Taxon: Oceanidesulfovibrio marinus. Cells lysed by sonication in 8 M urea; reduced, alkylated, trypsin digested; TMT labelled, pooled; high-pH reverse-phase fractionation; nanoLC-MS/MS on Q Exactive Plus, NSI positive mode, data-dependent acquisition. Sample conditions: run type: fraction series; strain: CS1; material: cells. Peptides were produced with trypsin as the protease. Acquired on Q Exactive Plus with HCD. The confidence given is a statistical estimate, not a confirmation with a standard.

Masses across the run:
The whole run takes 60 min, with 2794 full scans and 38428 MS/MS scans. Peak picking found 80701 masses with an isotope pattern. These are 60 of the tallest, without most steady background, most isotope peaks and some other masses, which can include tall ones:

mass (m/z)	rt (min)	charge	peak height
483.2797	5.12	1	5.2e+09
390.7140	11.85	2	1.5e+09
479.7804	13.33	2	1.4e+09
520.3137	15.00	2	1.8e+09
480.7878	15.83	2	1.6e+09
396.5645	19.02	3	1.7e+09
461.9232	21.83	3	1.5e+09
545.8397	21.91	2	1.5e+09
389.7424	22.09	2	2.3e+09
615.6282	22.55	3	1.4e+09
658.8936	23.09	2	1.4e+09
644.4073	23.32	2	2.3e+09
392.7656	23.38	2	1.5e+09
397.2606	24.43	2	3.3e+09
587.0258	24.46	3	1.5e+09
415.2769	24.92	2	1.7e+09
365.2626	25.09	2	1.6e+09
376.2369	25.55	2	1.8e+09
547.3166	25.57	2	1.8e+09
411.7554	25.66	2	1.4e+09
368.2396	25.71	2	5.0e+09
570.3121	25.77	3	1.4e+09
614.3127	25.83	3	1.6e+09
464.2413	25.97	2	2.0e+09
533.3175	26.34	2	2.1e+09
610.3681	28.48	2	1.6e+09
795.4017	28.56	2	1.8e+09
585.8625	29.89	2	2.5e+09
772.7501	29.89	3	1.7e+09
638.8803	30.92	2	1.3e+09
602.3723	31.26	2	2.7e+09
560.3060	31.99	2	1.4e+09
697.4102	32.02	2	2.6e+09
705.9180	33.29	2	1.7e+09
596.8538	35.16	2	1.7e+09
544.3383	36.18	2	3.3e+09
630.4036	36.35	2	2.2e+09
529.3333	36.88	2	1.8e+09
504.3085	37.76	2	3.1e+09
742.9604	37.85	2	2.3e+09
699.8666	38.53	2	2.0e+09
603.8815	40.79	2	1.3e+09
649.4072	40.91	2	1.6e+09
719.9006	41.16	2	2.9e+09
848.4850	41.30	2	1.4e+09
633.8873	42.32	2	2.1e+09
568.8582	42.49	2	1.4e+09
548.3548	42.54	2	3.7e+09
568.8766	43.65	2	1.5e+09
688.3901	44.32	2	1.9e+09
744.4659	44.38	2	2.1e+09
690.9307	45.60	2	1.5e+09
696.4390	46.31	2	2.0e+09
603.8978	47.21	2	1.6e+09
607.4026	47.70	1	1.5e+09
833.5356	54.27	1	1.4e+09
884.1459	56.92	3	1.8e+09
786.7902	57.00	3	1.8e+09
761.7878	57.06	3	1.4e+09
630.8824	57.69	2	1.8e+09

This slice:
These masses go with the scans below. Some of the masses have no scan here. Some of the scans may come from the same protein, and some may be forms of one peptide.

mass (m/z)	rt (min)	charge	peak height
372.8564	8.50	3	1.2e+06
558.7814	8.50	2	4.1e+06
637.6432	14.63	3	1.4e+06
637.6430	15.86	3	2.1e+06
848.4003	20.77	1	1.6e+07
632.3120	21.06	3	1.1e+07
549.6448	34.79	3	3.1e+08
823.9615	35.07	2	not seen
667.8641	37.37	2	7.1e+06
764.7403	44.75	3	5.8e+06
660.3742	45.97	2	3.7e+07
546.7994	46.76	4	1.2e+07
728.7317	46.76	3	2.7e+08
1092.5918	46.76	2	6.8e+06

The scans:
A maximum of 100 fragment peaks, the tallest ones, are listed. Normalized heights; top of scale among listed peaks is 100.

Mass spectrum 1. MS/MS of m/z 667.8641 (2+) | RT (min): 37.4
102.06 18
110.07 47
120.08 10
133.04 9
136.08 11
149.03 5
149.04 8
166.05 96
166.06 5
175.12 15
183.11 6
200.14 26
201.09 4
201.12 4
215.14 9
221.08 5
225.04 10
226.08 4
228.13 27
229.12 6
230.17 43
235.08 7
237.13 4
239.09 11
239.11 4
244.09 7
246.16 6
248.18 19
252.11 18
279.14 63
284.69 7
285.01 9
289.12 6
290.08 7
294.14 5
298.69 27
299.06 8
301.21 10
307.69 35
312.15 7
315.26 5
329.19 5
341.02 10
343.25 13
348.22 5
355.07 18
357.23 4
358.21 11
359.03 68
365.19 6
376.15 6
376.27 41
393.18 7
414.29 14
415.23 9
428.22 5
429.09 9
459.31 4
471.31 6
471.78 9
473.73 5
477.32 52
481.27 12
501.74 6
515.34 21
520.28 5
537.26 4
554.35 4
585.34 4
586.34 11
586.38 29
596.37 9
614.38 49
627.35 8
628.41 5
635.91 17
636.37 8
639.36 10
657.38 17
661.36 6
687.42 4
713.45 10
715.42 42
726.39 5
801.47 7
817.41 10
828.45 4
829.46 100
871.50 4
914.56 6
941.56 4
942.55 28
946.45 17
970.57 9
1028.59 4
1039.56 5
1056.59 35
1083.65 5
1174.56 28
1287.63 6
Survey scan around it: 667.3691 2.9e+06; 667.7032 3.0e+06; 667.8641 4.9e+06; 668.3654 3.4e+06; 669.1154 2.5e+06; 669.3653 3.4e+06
Candidate sequences:
1. (tmt)-ALTAENINIM(ox) [very strong]
Assigned peaks: 829.46 = b6; 166.05 = y1; 279.14 = y2; 230.17 = whole tag; 715.42 = b5; 1056.59 = b8; 586.38 = b4; 942.55 = b7; 515.34 = b3; 102.06 = immonium E; 414.29 = b2; 301.21 = b1; 215.14 = y2-CH4SO; 393.18 = y3; 801.47 = a6; 376.15 = y3-NH3; 914.56 = a7; 1039.56 = b8-NH3; 687.42 = a5; 1028.59 = a8

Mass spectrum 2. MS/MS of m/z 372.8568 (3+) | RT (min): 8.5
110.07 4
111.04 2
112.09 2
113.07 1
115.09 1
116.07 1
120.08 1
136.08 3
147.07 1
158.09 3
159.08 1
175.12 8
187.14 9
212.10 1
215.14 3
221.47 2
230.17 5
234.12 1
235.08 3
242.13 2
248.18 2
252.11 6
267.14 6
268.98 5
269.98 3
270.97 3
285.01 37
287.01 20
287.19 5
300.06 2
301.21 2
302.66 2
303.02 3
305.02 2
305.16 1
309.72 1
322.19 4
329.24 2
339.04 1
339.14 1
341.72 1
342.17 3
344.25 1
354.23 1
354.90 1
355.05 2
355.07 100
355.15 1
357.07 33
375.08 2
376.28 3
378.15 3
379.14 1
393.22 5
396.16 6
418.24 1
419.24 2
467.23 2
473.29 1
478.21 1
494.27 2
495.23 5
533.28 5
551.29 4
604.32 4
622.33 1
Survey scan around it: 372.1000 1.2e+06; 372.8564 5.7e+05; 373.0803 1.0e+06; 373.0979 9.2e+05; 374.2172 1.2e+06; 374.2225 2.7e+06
Candidate sequences:
1. NHSGVAGTAFR [very strong]
Assigned peaks: 175.12 = y1; 252.11 = b2; 267.14 = y5-H2O^2; 396.16 = b4; 533.28 = y5-H2O; 393.22 = y3; 495.23 = b5; 604.32 = y6-H2O; 551.29 = y5; 322.19 = y2; 110.07 = immonium H; 158.09 = y1-NH3; 235.08 = b2-NH3; 378.15 = b4-H2O; 302.66 = y6-H2O^2; 467.23 = a5; 112.09 = immonium R-NH3; 494.27 = y4; 120.08 = immonium F; 305.16 = y2-NH3; 622.33 = y6; 339.14 = b3; 379.14 = b4-NH3; 478.21 = b5-NH3

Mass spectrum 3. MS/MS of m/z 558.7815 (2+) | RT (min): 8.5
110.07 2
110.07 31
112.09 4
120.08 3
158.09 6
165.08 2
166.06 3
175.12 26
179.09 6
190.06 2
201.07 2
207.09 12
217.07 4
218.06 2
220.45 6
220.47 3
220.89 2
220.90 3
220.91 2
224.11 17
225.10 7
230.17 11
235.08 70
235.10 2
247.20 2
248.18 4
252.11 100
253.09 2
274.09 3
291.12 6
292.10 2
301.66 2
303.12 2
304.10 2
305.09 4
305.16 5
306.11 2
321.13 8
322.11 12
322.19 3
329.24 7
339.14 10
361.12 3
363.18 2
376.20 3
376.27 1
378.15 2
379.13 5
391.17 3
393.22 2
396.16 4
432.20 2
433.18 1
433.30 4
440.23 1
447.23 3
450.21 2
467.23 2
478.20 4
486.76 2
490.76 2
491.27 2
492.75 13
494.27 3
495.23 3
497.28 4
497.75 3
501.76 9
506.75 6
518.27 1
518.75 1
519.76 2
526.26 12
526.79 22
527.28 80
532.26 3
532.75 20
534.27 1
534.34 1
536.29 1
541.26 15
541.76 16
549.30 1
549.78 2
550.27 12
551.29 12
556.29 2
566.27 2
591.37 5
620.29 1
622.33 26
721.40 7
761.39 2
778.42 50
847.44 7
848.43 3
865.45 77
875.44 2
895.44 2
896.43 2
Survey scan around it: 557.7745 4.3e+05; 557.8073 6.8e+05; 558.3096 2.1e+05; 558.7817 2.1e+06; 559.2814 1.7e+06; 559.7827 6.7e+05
Same neutral mass as scan 2, in a different charge state and at about the same time. Recurring here: scan 2's b4, b5, y1, y2, y3, y4, y5 and y6.
Candidate sequences:
1. NHSGVAGTAFR [very strong]
Assigned peaks: 252.11 = b2; 865.45 = y9; 235.08 = b2-NH3; 778.42 = y8; 110.07 = immonium H; 175.12 = y1; 622.33 = y6; 224.11 = a2; 492.75 = y10-H2O^2; 550.27 = parent-NH3^2; 207.09 = int HS-H2O; 322.11 = b3-NH3; 551.29 = y5; 339.14 = b3; 501.76 = y10^2; 321.13 = b3-H2O; 721.40 = y7; 847.44 = y9-H2O; 225.10 = int HS; 158.09 = y1-NH3; 305.16 = y2-NH3; 379.13 = b4-NH3; 478.20 = b5-NH3; 112.09 = immonium R-NH3; 396.16 = b4; 494.27 = y4; 376.20 = y3-NH3; 495.23 = b5; 120.08 = immonium F; 322.19 = y2; 467.23 = a5; 761.39 = y8-NH3; 549.78 = parent-H2O^2; 393.22 = y3; 566.27 = b6; 378.15 = b4-H2O; 534.27 = y5-NH3

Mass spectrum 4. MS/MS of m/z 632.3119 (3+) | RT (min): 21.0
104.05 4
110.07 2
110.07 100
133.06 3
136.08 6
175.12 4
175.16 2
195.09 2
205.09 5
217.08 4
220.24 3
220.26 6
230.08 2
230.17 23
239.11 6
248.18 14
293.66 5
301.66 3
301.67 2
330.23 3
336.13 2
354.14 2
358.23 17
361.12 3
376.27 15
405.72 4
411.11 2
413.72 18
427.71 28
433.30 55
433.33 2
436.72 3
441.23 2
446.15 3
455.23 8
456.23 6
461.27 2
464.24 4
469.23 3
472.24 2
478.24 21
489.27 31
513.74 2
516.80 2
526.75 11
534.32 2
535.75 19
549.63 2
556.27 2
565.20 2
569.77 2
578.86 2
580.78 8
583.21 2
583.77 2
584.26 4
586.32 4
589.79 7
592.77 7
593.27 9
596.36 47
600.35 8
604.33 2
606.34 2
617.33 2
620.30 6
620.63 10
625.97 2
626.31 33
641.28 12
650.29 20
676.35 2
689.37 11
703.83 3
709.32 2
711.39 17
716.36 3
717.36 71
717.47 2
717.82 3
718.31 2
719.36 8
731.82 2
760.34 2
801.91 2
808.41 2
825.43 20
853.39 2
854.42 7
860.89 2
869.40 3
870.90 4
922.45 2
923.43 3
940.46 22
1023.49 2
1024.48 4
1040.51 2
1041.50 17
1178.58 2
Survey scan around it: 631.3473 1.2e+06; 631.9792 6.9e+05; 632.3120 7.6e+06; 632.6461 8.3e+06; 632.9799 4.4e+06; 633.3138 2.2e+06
Candidate sequences:
1. (tmt)-QMPMHTDNDYGK(tmt) [very strong]
Assigned peaks: 110.07 = immonium H; 717.36 = b4; 433.30 = y2; 596.36 = y3; 626.31 = parent-H2O^3; 489.27 = b2; 427.71 = b5^2; 230.17 = whole tag; 940.46 = y6; 478.24 = b6^2; 650.29 = b9^2; 825.43 = y5; 535.75 = b7^2; 1041.50 = y7; 711.39 = y4; 358.23 = b1; 376.27 = y1; 641.28 = b9-H2O^2; 526.75 = b7-H2O^2; 689.37 = a4; 593.27 = b8^2+i; 580.78 = y8-H2O^2; 592.77 = b8^2; 589.79 = y8^2; 854.42 = b5; 239.11 = int HT; 136.08 = immonium Y; 104.05 = immonium M; 217.08 = int TD; 586.32 = b3; 1024.48 = y7-NH3; 584.26 = b8-NH3^2; 446.15 = int TDND; 330.23 = a1; 469.23 = b6-H2O^2; 703.83 = y10^2; 923.43 = y6-NH3; 1023.49 = y7-H2O; 583.77 = b8-H2O^2; 354.14 = int HTD; 731.82 = b10^2; 230.08 = int DN; 461.27 = a2; 808.41 = y5-NH3; 336.13 = int HTD-H2O; 472.24 = b2-NH3; 922.45 = y6-H2O

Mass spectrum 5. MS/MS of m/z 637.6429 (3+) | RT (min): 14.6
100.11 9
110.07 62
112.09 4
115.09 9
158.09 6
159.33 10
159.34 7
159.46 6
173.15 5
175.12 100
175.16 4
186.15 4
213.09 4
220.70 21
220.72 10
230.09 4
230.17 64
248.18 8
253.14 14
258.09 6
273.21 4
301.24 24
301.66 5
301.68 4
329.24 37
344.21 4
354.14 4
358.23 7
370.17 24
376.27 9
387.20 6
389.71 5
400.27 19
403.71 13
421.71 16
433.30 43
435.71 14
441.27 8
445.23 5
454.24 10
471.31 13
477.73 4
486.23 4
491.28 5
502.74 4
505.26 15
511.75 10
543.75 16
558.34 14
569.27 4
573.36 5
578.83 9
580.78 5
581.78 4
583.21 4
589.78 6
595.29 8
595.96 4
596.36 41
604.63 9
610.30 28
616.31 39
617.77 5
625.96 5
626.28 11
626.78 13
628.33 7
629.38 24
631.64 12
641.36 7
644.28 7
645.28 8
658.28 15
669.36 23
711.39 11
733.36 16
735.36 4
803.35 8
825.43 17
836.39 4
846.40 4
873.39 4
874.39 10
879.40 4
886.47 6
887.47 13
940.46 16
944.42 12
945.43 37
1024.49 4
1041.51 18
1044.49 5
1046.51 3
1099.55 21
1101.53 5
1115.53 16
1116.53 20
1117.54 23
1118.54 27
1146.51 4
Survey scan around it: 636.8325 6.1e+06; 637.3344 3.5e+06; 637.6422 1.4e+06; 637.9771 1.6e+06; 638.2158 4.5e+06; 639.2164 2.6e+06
Relative to scan 4, the neutral mass is about 15.99 Da heavier. Recurring here: scan 4's y1, y2, y3, y4, y5, y6, y7 and y8^2. Moved by the same mass, divided by the ion's charge: scan 4's b2 to 505.26, b4 to 733.36, b5^2 to 435.71, b6^2 to 486.23, b7^2 to 543.75.
Candidate sequences:
1. (tmt)-QM(ox)PMHTDNDYGK(tmt) [very strong]
Assigned peaks: 230.17 = whole tag; 110.07 = immonium H; 433.30 = y2; 596.36 = y3; 616.31 = parent-CH4SO^3; 669.36 = b4-CH4SO; 1041.51 = y7; 825.43 = y5; 733.36 = b4; 543.75 = b7^2; 940.46 = y6; 658.28 = b9^2; 505.26 = b2; 435.71 = b5^2; 631.64 = parent-H2O^3; 711.39 = y4; 376.27 = y1; 441.27 = b2-CH4SO; 358.23 = b1; 589.78 = y8^2; 580.78 = y8-H2O^2; 486.23 = b6^2; 354.14 = int HTD

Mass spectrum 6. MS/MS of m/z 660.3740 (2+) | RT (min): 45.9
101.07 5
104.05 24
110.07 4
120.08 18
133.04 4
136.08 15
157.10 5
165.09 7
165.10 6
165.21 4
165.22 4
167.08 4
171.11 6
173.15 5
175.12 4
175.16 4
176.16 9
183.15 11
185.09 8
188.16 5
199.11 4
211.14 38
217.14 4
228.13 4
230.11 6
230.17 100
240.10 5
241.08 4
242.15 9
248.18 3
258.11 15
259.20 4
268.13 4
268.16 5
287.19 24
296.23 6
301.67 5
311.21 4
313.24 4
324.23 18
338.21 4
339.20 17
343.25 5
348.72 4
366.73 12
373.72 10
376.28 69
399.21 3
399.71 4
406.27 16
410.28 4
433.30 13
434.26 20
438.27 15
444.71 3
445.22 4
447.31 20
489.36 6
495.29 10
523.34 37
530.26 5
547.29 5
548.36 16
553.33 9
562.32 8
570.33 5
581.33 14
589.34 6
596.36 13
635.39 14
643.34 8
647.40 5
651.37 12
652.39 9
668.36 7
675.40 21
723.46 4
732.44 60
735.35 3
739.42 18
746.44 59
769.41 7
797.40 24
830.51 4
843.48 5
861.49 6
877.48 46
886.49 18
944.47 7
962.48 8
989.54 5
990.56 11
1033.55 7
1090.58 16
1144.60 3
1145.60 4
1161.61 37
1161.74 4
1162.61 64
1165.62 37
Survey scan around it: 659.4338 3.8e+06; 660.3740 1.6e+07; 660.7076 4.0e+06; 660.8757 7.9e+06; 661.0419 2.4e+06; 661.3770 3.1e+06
Candidate sequences:
1. (tmt)-GFFSEFK(tmt) [very strong]
Assigned peaks: 230.17 = whole tag; 376.28 = y1; 523.34 = y2; 797.40 = b5; 287.19 = b1; 434.26 = b2; 739.42 = y4; 120.08 = immonium F; 886.49 = y5; 406.27 = a2; 581.33 = b3; 651.37 = parent-H2O^2; 652.39 = y3; 553.33 = a3; 769.41 = a5; 668.36 = b4; 1033.55 = y6; 944.47 = b6; 259.20 = a1

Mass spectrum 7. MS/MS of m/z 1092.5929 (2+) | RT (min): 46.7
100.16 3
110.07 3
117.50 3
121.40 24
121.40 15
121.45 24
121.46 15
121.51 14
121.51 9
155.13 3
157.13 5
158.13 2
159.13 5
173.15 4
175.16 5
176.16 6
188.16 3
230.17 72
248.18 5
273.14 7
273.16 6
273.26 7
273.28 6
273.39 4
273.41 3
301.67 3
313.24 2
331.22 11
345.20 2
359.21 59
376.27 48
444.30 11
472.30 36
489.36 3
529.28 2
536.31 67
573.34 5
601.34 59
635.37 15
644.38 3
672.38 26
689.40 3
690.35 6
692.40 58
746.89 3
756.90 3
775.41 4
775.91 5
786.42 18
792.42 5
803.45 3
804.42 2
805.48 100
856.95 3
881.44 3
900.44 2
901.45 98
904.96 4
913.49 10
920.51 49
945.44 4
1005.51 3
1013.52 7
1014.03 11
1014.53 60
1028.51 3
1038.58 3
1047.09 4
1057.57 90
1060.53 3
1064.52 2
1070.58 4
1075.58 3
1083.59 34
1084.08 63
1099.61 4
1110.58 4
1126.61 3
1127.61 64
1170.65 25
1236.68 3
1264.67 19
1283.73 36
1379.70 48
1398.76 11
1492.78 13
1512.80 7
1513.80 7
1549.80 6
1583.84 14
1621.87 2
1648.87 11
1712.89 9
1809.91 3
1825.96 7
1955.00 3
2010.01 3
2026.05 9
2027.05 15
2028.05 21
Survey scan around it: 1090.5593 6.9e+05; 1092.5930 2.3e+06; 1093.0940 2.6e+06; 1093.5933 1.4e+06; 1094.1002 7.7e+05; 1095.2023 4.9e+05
Candidate sequences:
1. (tmt)-EIEANDLIHDLGVC(cam)K(tmt) [very strong]
Assigned peaks: 805.48 = y5; 901.45 = b6; 1057.57 = y7; 230.17 = whole tag; 536.31 = y2; 1127.61 = b8; 1084.08 = parent-NH3^2; 1014.53 = b7; 359.21 = b1; 601.34 = b3; 692.40 = y4; 920.51 = y6; 376.27 = y1; 1379.70 = b10; 1283.73 = y9; 472.30 = b2; 1083.59 = parent-H2O^2; 672.38 = b4; 1170.65 = y8; 1264.67 = b9; 786.42 = b5; 635.37 = y3; 1583.84 = y12; 1492.78 = b11; 331.22 = a1; 444.30 = a2; 1648.87 = b13; 1398.76 = y10; 913.49 = y14^2; 1712.89 = y13; 1513.80 = y11+i; 1512.80 = y11; 1825.96 = y14; 1549.80 = b12; 690.35 = b10^2; 573.34 = a3; 775.91 = b12^2+i; 792.42 = y12^2; 775.41 = b12^2; 1099.61 = a8; 1110.58 = b8-NH3; 904.96 = b14^2; 856.95 = y13^2; 756.90 = y11^2; 1236.68 = a9; 746.89 = b11^2; 110.07 = immonium H; 644.38 = a4; 529.28 = y7^2

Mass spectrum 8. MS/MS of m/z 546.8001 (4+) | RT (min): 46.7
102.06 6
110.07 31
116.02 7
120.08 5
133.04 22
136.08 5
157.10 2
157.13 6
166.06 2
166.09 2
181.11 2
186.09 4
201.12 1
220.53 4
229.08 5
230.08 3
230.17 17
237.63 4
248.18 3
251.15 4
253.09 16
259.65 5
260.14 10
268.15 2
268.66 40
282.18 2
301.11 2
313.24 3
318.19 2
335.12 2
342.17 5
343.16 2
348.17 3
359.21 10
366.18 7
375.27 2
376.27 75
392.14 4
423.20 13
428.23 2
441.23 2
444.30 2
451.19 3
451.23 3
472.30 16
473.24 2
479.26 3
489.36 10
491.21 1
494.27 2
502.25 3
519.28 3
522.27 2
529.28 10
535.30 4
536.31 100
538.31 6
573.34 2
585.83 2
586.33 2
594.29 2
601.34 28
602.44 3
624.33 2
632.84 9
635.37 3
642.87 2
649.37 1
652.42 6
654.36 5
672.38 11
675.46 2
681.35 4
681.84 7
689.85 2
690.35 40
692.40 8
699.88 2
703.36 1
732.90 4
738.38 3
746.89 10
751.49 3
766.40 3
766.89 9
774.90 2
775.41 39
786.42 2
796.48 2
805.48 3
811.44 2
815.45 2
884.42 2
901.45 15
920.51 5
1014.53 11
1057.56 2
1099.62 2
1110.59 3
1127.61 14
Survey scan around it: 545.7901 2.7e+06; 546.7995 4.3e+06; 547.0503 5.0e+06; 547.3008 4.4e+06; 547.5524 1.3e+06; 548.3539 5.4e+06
Same neutral mass as scan 7, at another charge and at about the same time. Recurring here: that scan's y1, y2, y3, y4, y5, y6, y7 and y7^2.
Candidate sequences:
1. (tmt)-EIEANDLIHDLGVC(cam)K(tmt) [very strong]
Assigned peaks: 536.31 = y2; 376.27 = y1; 268.66 = y2^2; 690.35 = b10^2; 775.41 = b12^2; 110.07 = immonium H; 601.34 = b3; 133.04 = immonium C(cam); 230.17 = whole tag; 472.30 = b2; 253.09 = int HD; 901.45 = b6; 1127.61 = b8; 423.20 = int HDLG; 1014.53 = b7; 672.38 = b4; 359.21 = b1; 260.14 = y2-NH3^2; 529.28 = y7^2; 746.89 = b11^2; 632.84 = b9^2; 766.89 = b12-NH3^2; 692.40 = y4; 681.84 = b10-NH3^2; 366.18 = int IHD; 102.06 = immonium E; 920.51 = y6; 654.36 = b4-H2O; 681.35 = b10-H2O^2; 186.09 = int AN; 251.15 = int IH; 805.48 = y5; 635.37 = y3; 766.40 = b12-H2O^2; 479.26 = int DLIH; 519.28 = y2-NH3; 230.08 = int ND; 1110.59 = b8-NH3; 738.38 = b11-NH3^2; 318.19 = y3^2; 786.42 = b5; 586.33 = y8^2+i; 573.34 = a3; 624.33 = b9-NH3^2; 301.11 = int AND; 444.30 = a2; 585.83 = y8^2; 343.16 = int NDL; 1057.56 = y7; 699.88 = y10^2; 157.10 = int GV; 884.42 = b6-NH3; 1099.62 = a8

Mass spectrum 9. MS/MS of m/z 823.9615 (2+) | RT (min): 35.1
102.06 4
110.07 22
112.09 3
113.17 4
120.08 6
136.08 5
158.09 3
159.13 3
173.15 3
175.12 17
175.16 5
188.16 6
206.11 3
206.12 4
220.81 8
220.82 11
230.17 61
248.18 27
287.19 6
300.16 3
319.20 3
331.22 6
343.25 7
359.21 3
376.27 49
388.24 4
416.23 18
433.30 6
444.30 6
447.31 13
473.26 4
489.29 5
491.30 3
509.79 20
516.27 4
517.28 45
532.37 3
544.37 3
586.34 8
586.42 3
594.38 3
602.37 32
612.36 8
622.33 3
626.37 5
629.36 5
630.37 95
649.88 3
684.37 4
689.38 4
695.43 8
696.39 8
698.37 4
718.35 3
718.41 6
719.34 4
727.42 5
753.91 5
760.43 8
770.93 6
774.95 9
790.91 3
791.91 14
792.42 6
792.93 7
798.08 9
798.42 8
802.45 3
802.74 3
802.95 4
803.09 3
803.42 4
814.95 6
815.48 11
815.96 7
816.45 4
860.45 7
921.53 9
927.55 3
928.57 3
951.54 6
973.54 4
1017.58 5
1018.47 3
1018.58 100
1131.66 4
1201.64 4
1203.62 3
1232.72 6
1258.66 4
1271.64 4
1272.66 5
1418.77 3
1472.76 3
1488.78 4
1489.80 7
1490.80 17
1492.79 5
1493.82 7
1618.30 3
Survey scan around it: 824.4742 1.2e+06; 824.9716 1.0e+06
Candidate sequences:
1. (tmt)-TLHDAFELDK(tmt) [strong]
Assigned peaks: 230.17 = whole tag; 376.27 = y1; 110.07 = immonium H; 696.39 = b4; 444.30 = b2; 814.95 = parent-H2O^2; 331.22 = b1; 951.54 = y6; 120.08 = immonium F; 102.06 = immonium E; 1271.64 = b9; 1203.62 = y8; 491.30 = y2

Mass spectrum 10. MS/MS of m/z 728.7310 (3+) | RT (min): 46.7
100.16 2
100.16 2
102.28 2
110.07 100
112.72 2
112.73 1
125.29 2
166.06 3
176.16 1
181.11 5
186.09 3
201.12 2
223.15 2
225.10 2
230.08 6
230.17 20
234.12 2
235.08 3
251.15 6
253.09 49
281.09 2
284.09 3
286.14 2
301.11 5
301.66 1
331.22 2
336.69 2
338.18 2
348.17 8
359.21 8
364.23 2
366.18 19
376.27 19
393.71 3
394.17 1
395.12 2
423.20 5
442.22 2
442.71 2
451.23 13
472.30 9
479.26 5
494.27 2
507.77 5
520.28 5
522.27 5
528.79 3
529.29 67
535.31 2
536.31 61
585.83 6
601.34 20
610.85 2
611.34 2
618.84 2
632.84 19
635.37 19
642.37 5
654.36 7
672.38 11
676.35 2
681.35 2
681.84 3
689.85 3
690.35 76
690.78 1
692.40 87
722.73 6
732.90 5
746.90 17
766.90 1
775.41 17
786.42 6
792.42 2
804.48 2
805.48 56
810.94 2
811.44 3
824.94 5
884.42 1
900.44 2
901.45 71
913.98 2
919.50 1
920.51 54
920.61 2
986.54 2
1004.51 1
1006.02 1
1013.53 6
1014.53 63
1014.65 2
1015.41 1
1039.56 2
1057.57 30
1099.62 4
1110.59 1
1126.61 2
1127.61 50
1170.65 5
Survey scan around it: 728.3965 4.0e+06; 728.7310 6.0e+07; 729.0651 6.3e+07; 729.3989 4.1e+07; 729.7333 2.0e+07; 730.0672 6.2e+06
The same neutral mass as scan 7, in a different charge state and at about the same time. Recurring here: scan 7's y3, y4, y5, y6, y7, y7^2, y8 and y12^2.
Candidate sequences:
1. (tmt)-EIEANDLIHDLGVC(cam)K(tmt) [very strong]
Assigned peaks: 110.07 = immonium H; 692.40 = y4; 690.35 = b10^2; 901.45 = b6; 529.29 = y7^2; 1014.53 = b7; 536.31 = y2; 805.48 = y5; 920.51 = y6; 1127.61 = b8; 253.09 = int HD; 1057.57 = y7; 601.34 = b3; 230.17 = whole tag; 635.37 = y3; 376.27 = y1; 632.84 = b9^2; 366.18 = int IHD; 775.41 = b12^2; 746.90 = b11^2; 672.38 = b4; 472.30 = b2; 359.21 = b1; 654.36 = b4-H2O; 722.73 = parent-H2O^3; 585.83 = y8^2; 786.42 = b5; 251.15 = int IH; 230.08 = int ND; 824.94 = b13^2; 1170.65 = y8; 301.11 = int AND; 423.20 = int HDLG; 520.28 = y7-H2O^2; 479.26 = int DLIH; 642.37 = y9^2; 1099.62 = a8; 681.84 = b10-NH3^2; 186.09 = int AN; 331.22 = a1; 986.54 = a7; 681.35 = b10-H2O^2; 364.23 = int LIH; 223.15 = int IH-CO; 792.42 = y12^2; 286.14 = int DLG; 225.10 = int HD-CO; 1039.56 = y7-H2O; 884.42 = b6-NH3; 1110.59 = b8-NH3

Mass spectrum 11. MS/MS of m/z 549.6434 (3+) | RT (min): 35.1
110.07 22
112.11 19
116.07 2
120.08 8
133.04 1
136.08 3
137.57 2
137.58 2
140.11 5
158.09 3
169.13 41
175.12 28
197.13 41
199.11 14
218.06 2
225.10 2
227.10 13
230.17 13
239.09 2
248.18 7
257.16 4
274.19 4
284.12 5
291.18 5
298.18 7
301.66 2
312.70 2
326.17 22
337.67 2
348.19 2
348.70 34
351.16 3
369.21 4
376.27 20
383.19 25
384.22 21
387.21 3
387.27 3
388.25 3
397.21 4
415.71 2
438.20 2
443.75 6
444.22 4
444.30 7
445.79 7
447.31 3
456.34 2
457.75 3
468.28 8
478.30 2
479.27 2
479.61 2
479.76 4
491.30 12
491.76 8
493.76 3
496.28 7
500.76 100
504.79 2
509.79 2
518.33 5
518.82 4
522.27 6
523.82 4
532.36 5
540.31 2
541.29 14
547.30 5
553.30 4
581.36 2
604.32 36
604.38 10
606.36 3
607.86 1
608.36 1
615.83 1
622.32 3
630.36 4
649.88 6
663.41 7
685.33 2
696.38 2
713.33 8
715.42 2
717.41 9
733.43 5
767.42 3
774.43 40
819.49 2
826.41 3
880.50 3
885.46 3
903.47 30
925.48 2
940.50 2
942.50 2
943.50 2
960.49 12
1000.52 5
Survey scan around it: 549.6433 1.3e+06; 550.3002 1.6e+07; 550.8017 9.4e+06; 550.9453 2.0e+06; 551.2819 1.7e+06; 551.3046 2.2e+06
Same neutral mass as scan 9, at another charge and at about the same time. Shared peaks include that scan's b2, b4, y1 and y2.
Candidate sequences:
1. (tmt)-TLHDAFELDK(tmt) [very strong]
Assigned peaks: 348.70 = b4^2; 110.07 = immonium H; 384.22 = b5^2; 376.27 = y1; 230.17 = whole tag; 491.30 = y2; 604.38 = y3; 120.08 = immonium F; 444.30 = b2; 522.27 = b7^2; 291.18 = b3^2; 733.43 = y4; 880.50 = y5; 457.75 = b6^2; 767.42 = b5; 696.38 = b4; 715.42 = y4-H2O; 581.36 = b3

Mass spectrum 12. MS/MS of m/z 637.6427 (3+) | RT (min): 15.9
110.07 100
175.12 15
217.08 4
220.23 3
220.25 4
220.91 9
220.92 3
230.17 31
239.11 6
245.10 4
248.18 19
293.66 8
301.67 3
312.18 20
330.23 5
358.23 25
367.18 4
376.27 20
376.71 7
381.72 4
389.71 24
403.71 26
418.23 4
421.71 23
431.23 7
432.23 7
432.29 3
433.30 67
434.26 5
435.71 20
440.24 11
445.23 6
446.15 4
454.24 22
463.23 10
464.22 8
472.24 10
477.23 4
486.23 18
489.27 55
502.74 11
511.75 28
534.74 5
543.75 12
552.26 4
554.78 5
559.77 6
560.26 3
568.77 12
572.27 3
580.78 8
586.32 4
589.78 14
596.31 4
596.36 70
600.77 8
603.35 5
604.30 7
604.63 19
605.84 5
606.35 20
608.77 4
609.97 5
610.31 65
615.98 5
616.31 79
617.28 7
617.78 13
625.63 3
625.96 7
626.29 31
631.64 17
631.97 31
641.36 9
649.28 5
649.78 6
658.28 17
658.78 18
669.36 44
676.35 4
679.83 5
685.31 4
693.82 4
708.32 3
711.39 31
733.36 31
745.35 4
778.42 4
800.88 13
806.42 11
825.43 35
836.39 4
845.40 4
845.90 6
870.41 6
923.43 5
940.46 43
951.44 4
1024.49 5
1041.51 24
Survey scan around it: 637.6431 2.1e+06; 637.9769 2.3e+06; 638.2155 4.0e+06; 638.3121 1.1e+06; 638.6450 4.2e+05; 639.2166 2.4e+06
Same precursor as scan 5. A modification may sit on another residue here, which would move the fragments between the two sites. The peaks in common include that scan's y1, y2, y3, y4, y5, y6, y7 and y8^2.
Candidate sequences:
1. (tmt)-QMPM(ox)HTDNDYGK(tmt) [very strong]
Assigned peaks: 110.07 = immonium H; 616.31 = parent-CH4SO^3; 596.36 = y3; 433.30 = y2; 489.27 = b2; 669.36 = b4-CH4SO; 940.46 = y6; 825.43 = y5; 733.36 = b4; 230.17 = whole tag; 711.39 = y4; 631.97 = parent-NH3^3; 358.23 = b1; 1041.51 = y7; 435.71 = b5^2; 376.27 = y1; 486.23 = b6^2; 658.78 = b9^2+i; 658.28 = b9^2; 631.64 = parent-H2O^3; 589.78 = y8^2; 543.75 = b7^2; 806.42 = b5-CH4SO; 580.78 = y8-H2O^2; 600.77 = b8^2; 239.11 = int HT; 870.41 = b5; 649.78 = b9-H2O^2+i; 649.28 = b9-H2O^2; 1024.49 = y7-NH3; 923.43 = y6-NH3; 330.23 = a1; 534.74 = b7-H2O^2; 477.23 = b6-H2O^2; 446.15 = int TDND; 245.10 = int PM(ox); 586.32 = b3; 217.08 = int TD

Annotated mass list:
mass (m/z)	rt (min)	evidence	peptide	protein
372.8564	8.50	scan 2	NHSGVAGTAFR	Aspartokinase (A0A6P1ZIJ9)
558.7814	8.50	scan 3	NHSGVAGTAFR	Aspartokinase (A0A6P1ZIJ9)
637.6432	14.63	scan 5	(tmt)-QM(ox)PMHTDNDYGK(tmt)	Aspartokinase (A0A6P1ZIJ9)
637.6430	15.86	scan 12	(tmt)-QMPM(ox)HTDNDYGK(tmt)	Aspartokinase (A0A6P1ZIJ9)
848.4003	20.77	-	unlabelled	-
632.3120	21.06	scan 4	(tmt)-QMPMHTDNDYGK(tmt)	Aspartokinase (A0A6P1ZIJ9)
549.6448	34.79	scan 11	(tmt)-TLHDAFELDK(tmt)	Aspartokinase (A0A6P1ZIJ9)
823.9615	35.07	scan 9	(tmt)-TLHDAFELDK(tmt)	Aspartokinase (A0A6P1ZIJ9)
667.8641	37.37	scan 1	(tmt)-ALTAENINIM(ox)	Aspartokinase (A0A6P1ZIJ9)
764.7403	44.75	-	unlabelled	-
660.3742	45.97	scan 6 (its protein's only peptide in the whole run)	(tmt)-GFFSEFK(tmt)	mscL (rests on one peptide)
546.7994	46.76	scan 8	(tmt)-EIEANDLIHDLGVC(cam)K(tmt)	Aspartokinase (A0A6P1ZIJ9)
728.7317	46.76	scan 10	(tmt)-EIEANDLIHDLGVC(cam)K(tmt)	Aspartokinase (A0A6P1ZIJ9)
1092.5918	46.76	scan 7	(tmt)-EIEANDLIHDLGVC(cam)K(tmt)	Aspartokinase (A0A6P1ZIJ9)

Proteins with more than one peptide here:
- Scans 1, 2, 3, 4, 5, 7, 8, 9, 10, 11 and 12: 5 peptides of Aspartokinase (DQK91_06760, A0A6P1ZIJ9). These scans cover residues 99-110, 327-341, 351-371 and 395-404 of its 409 residues.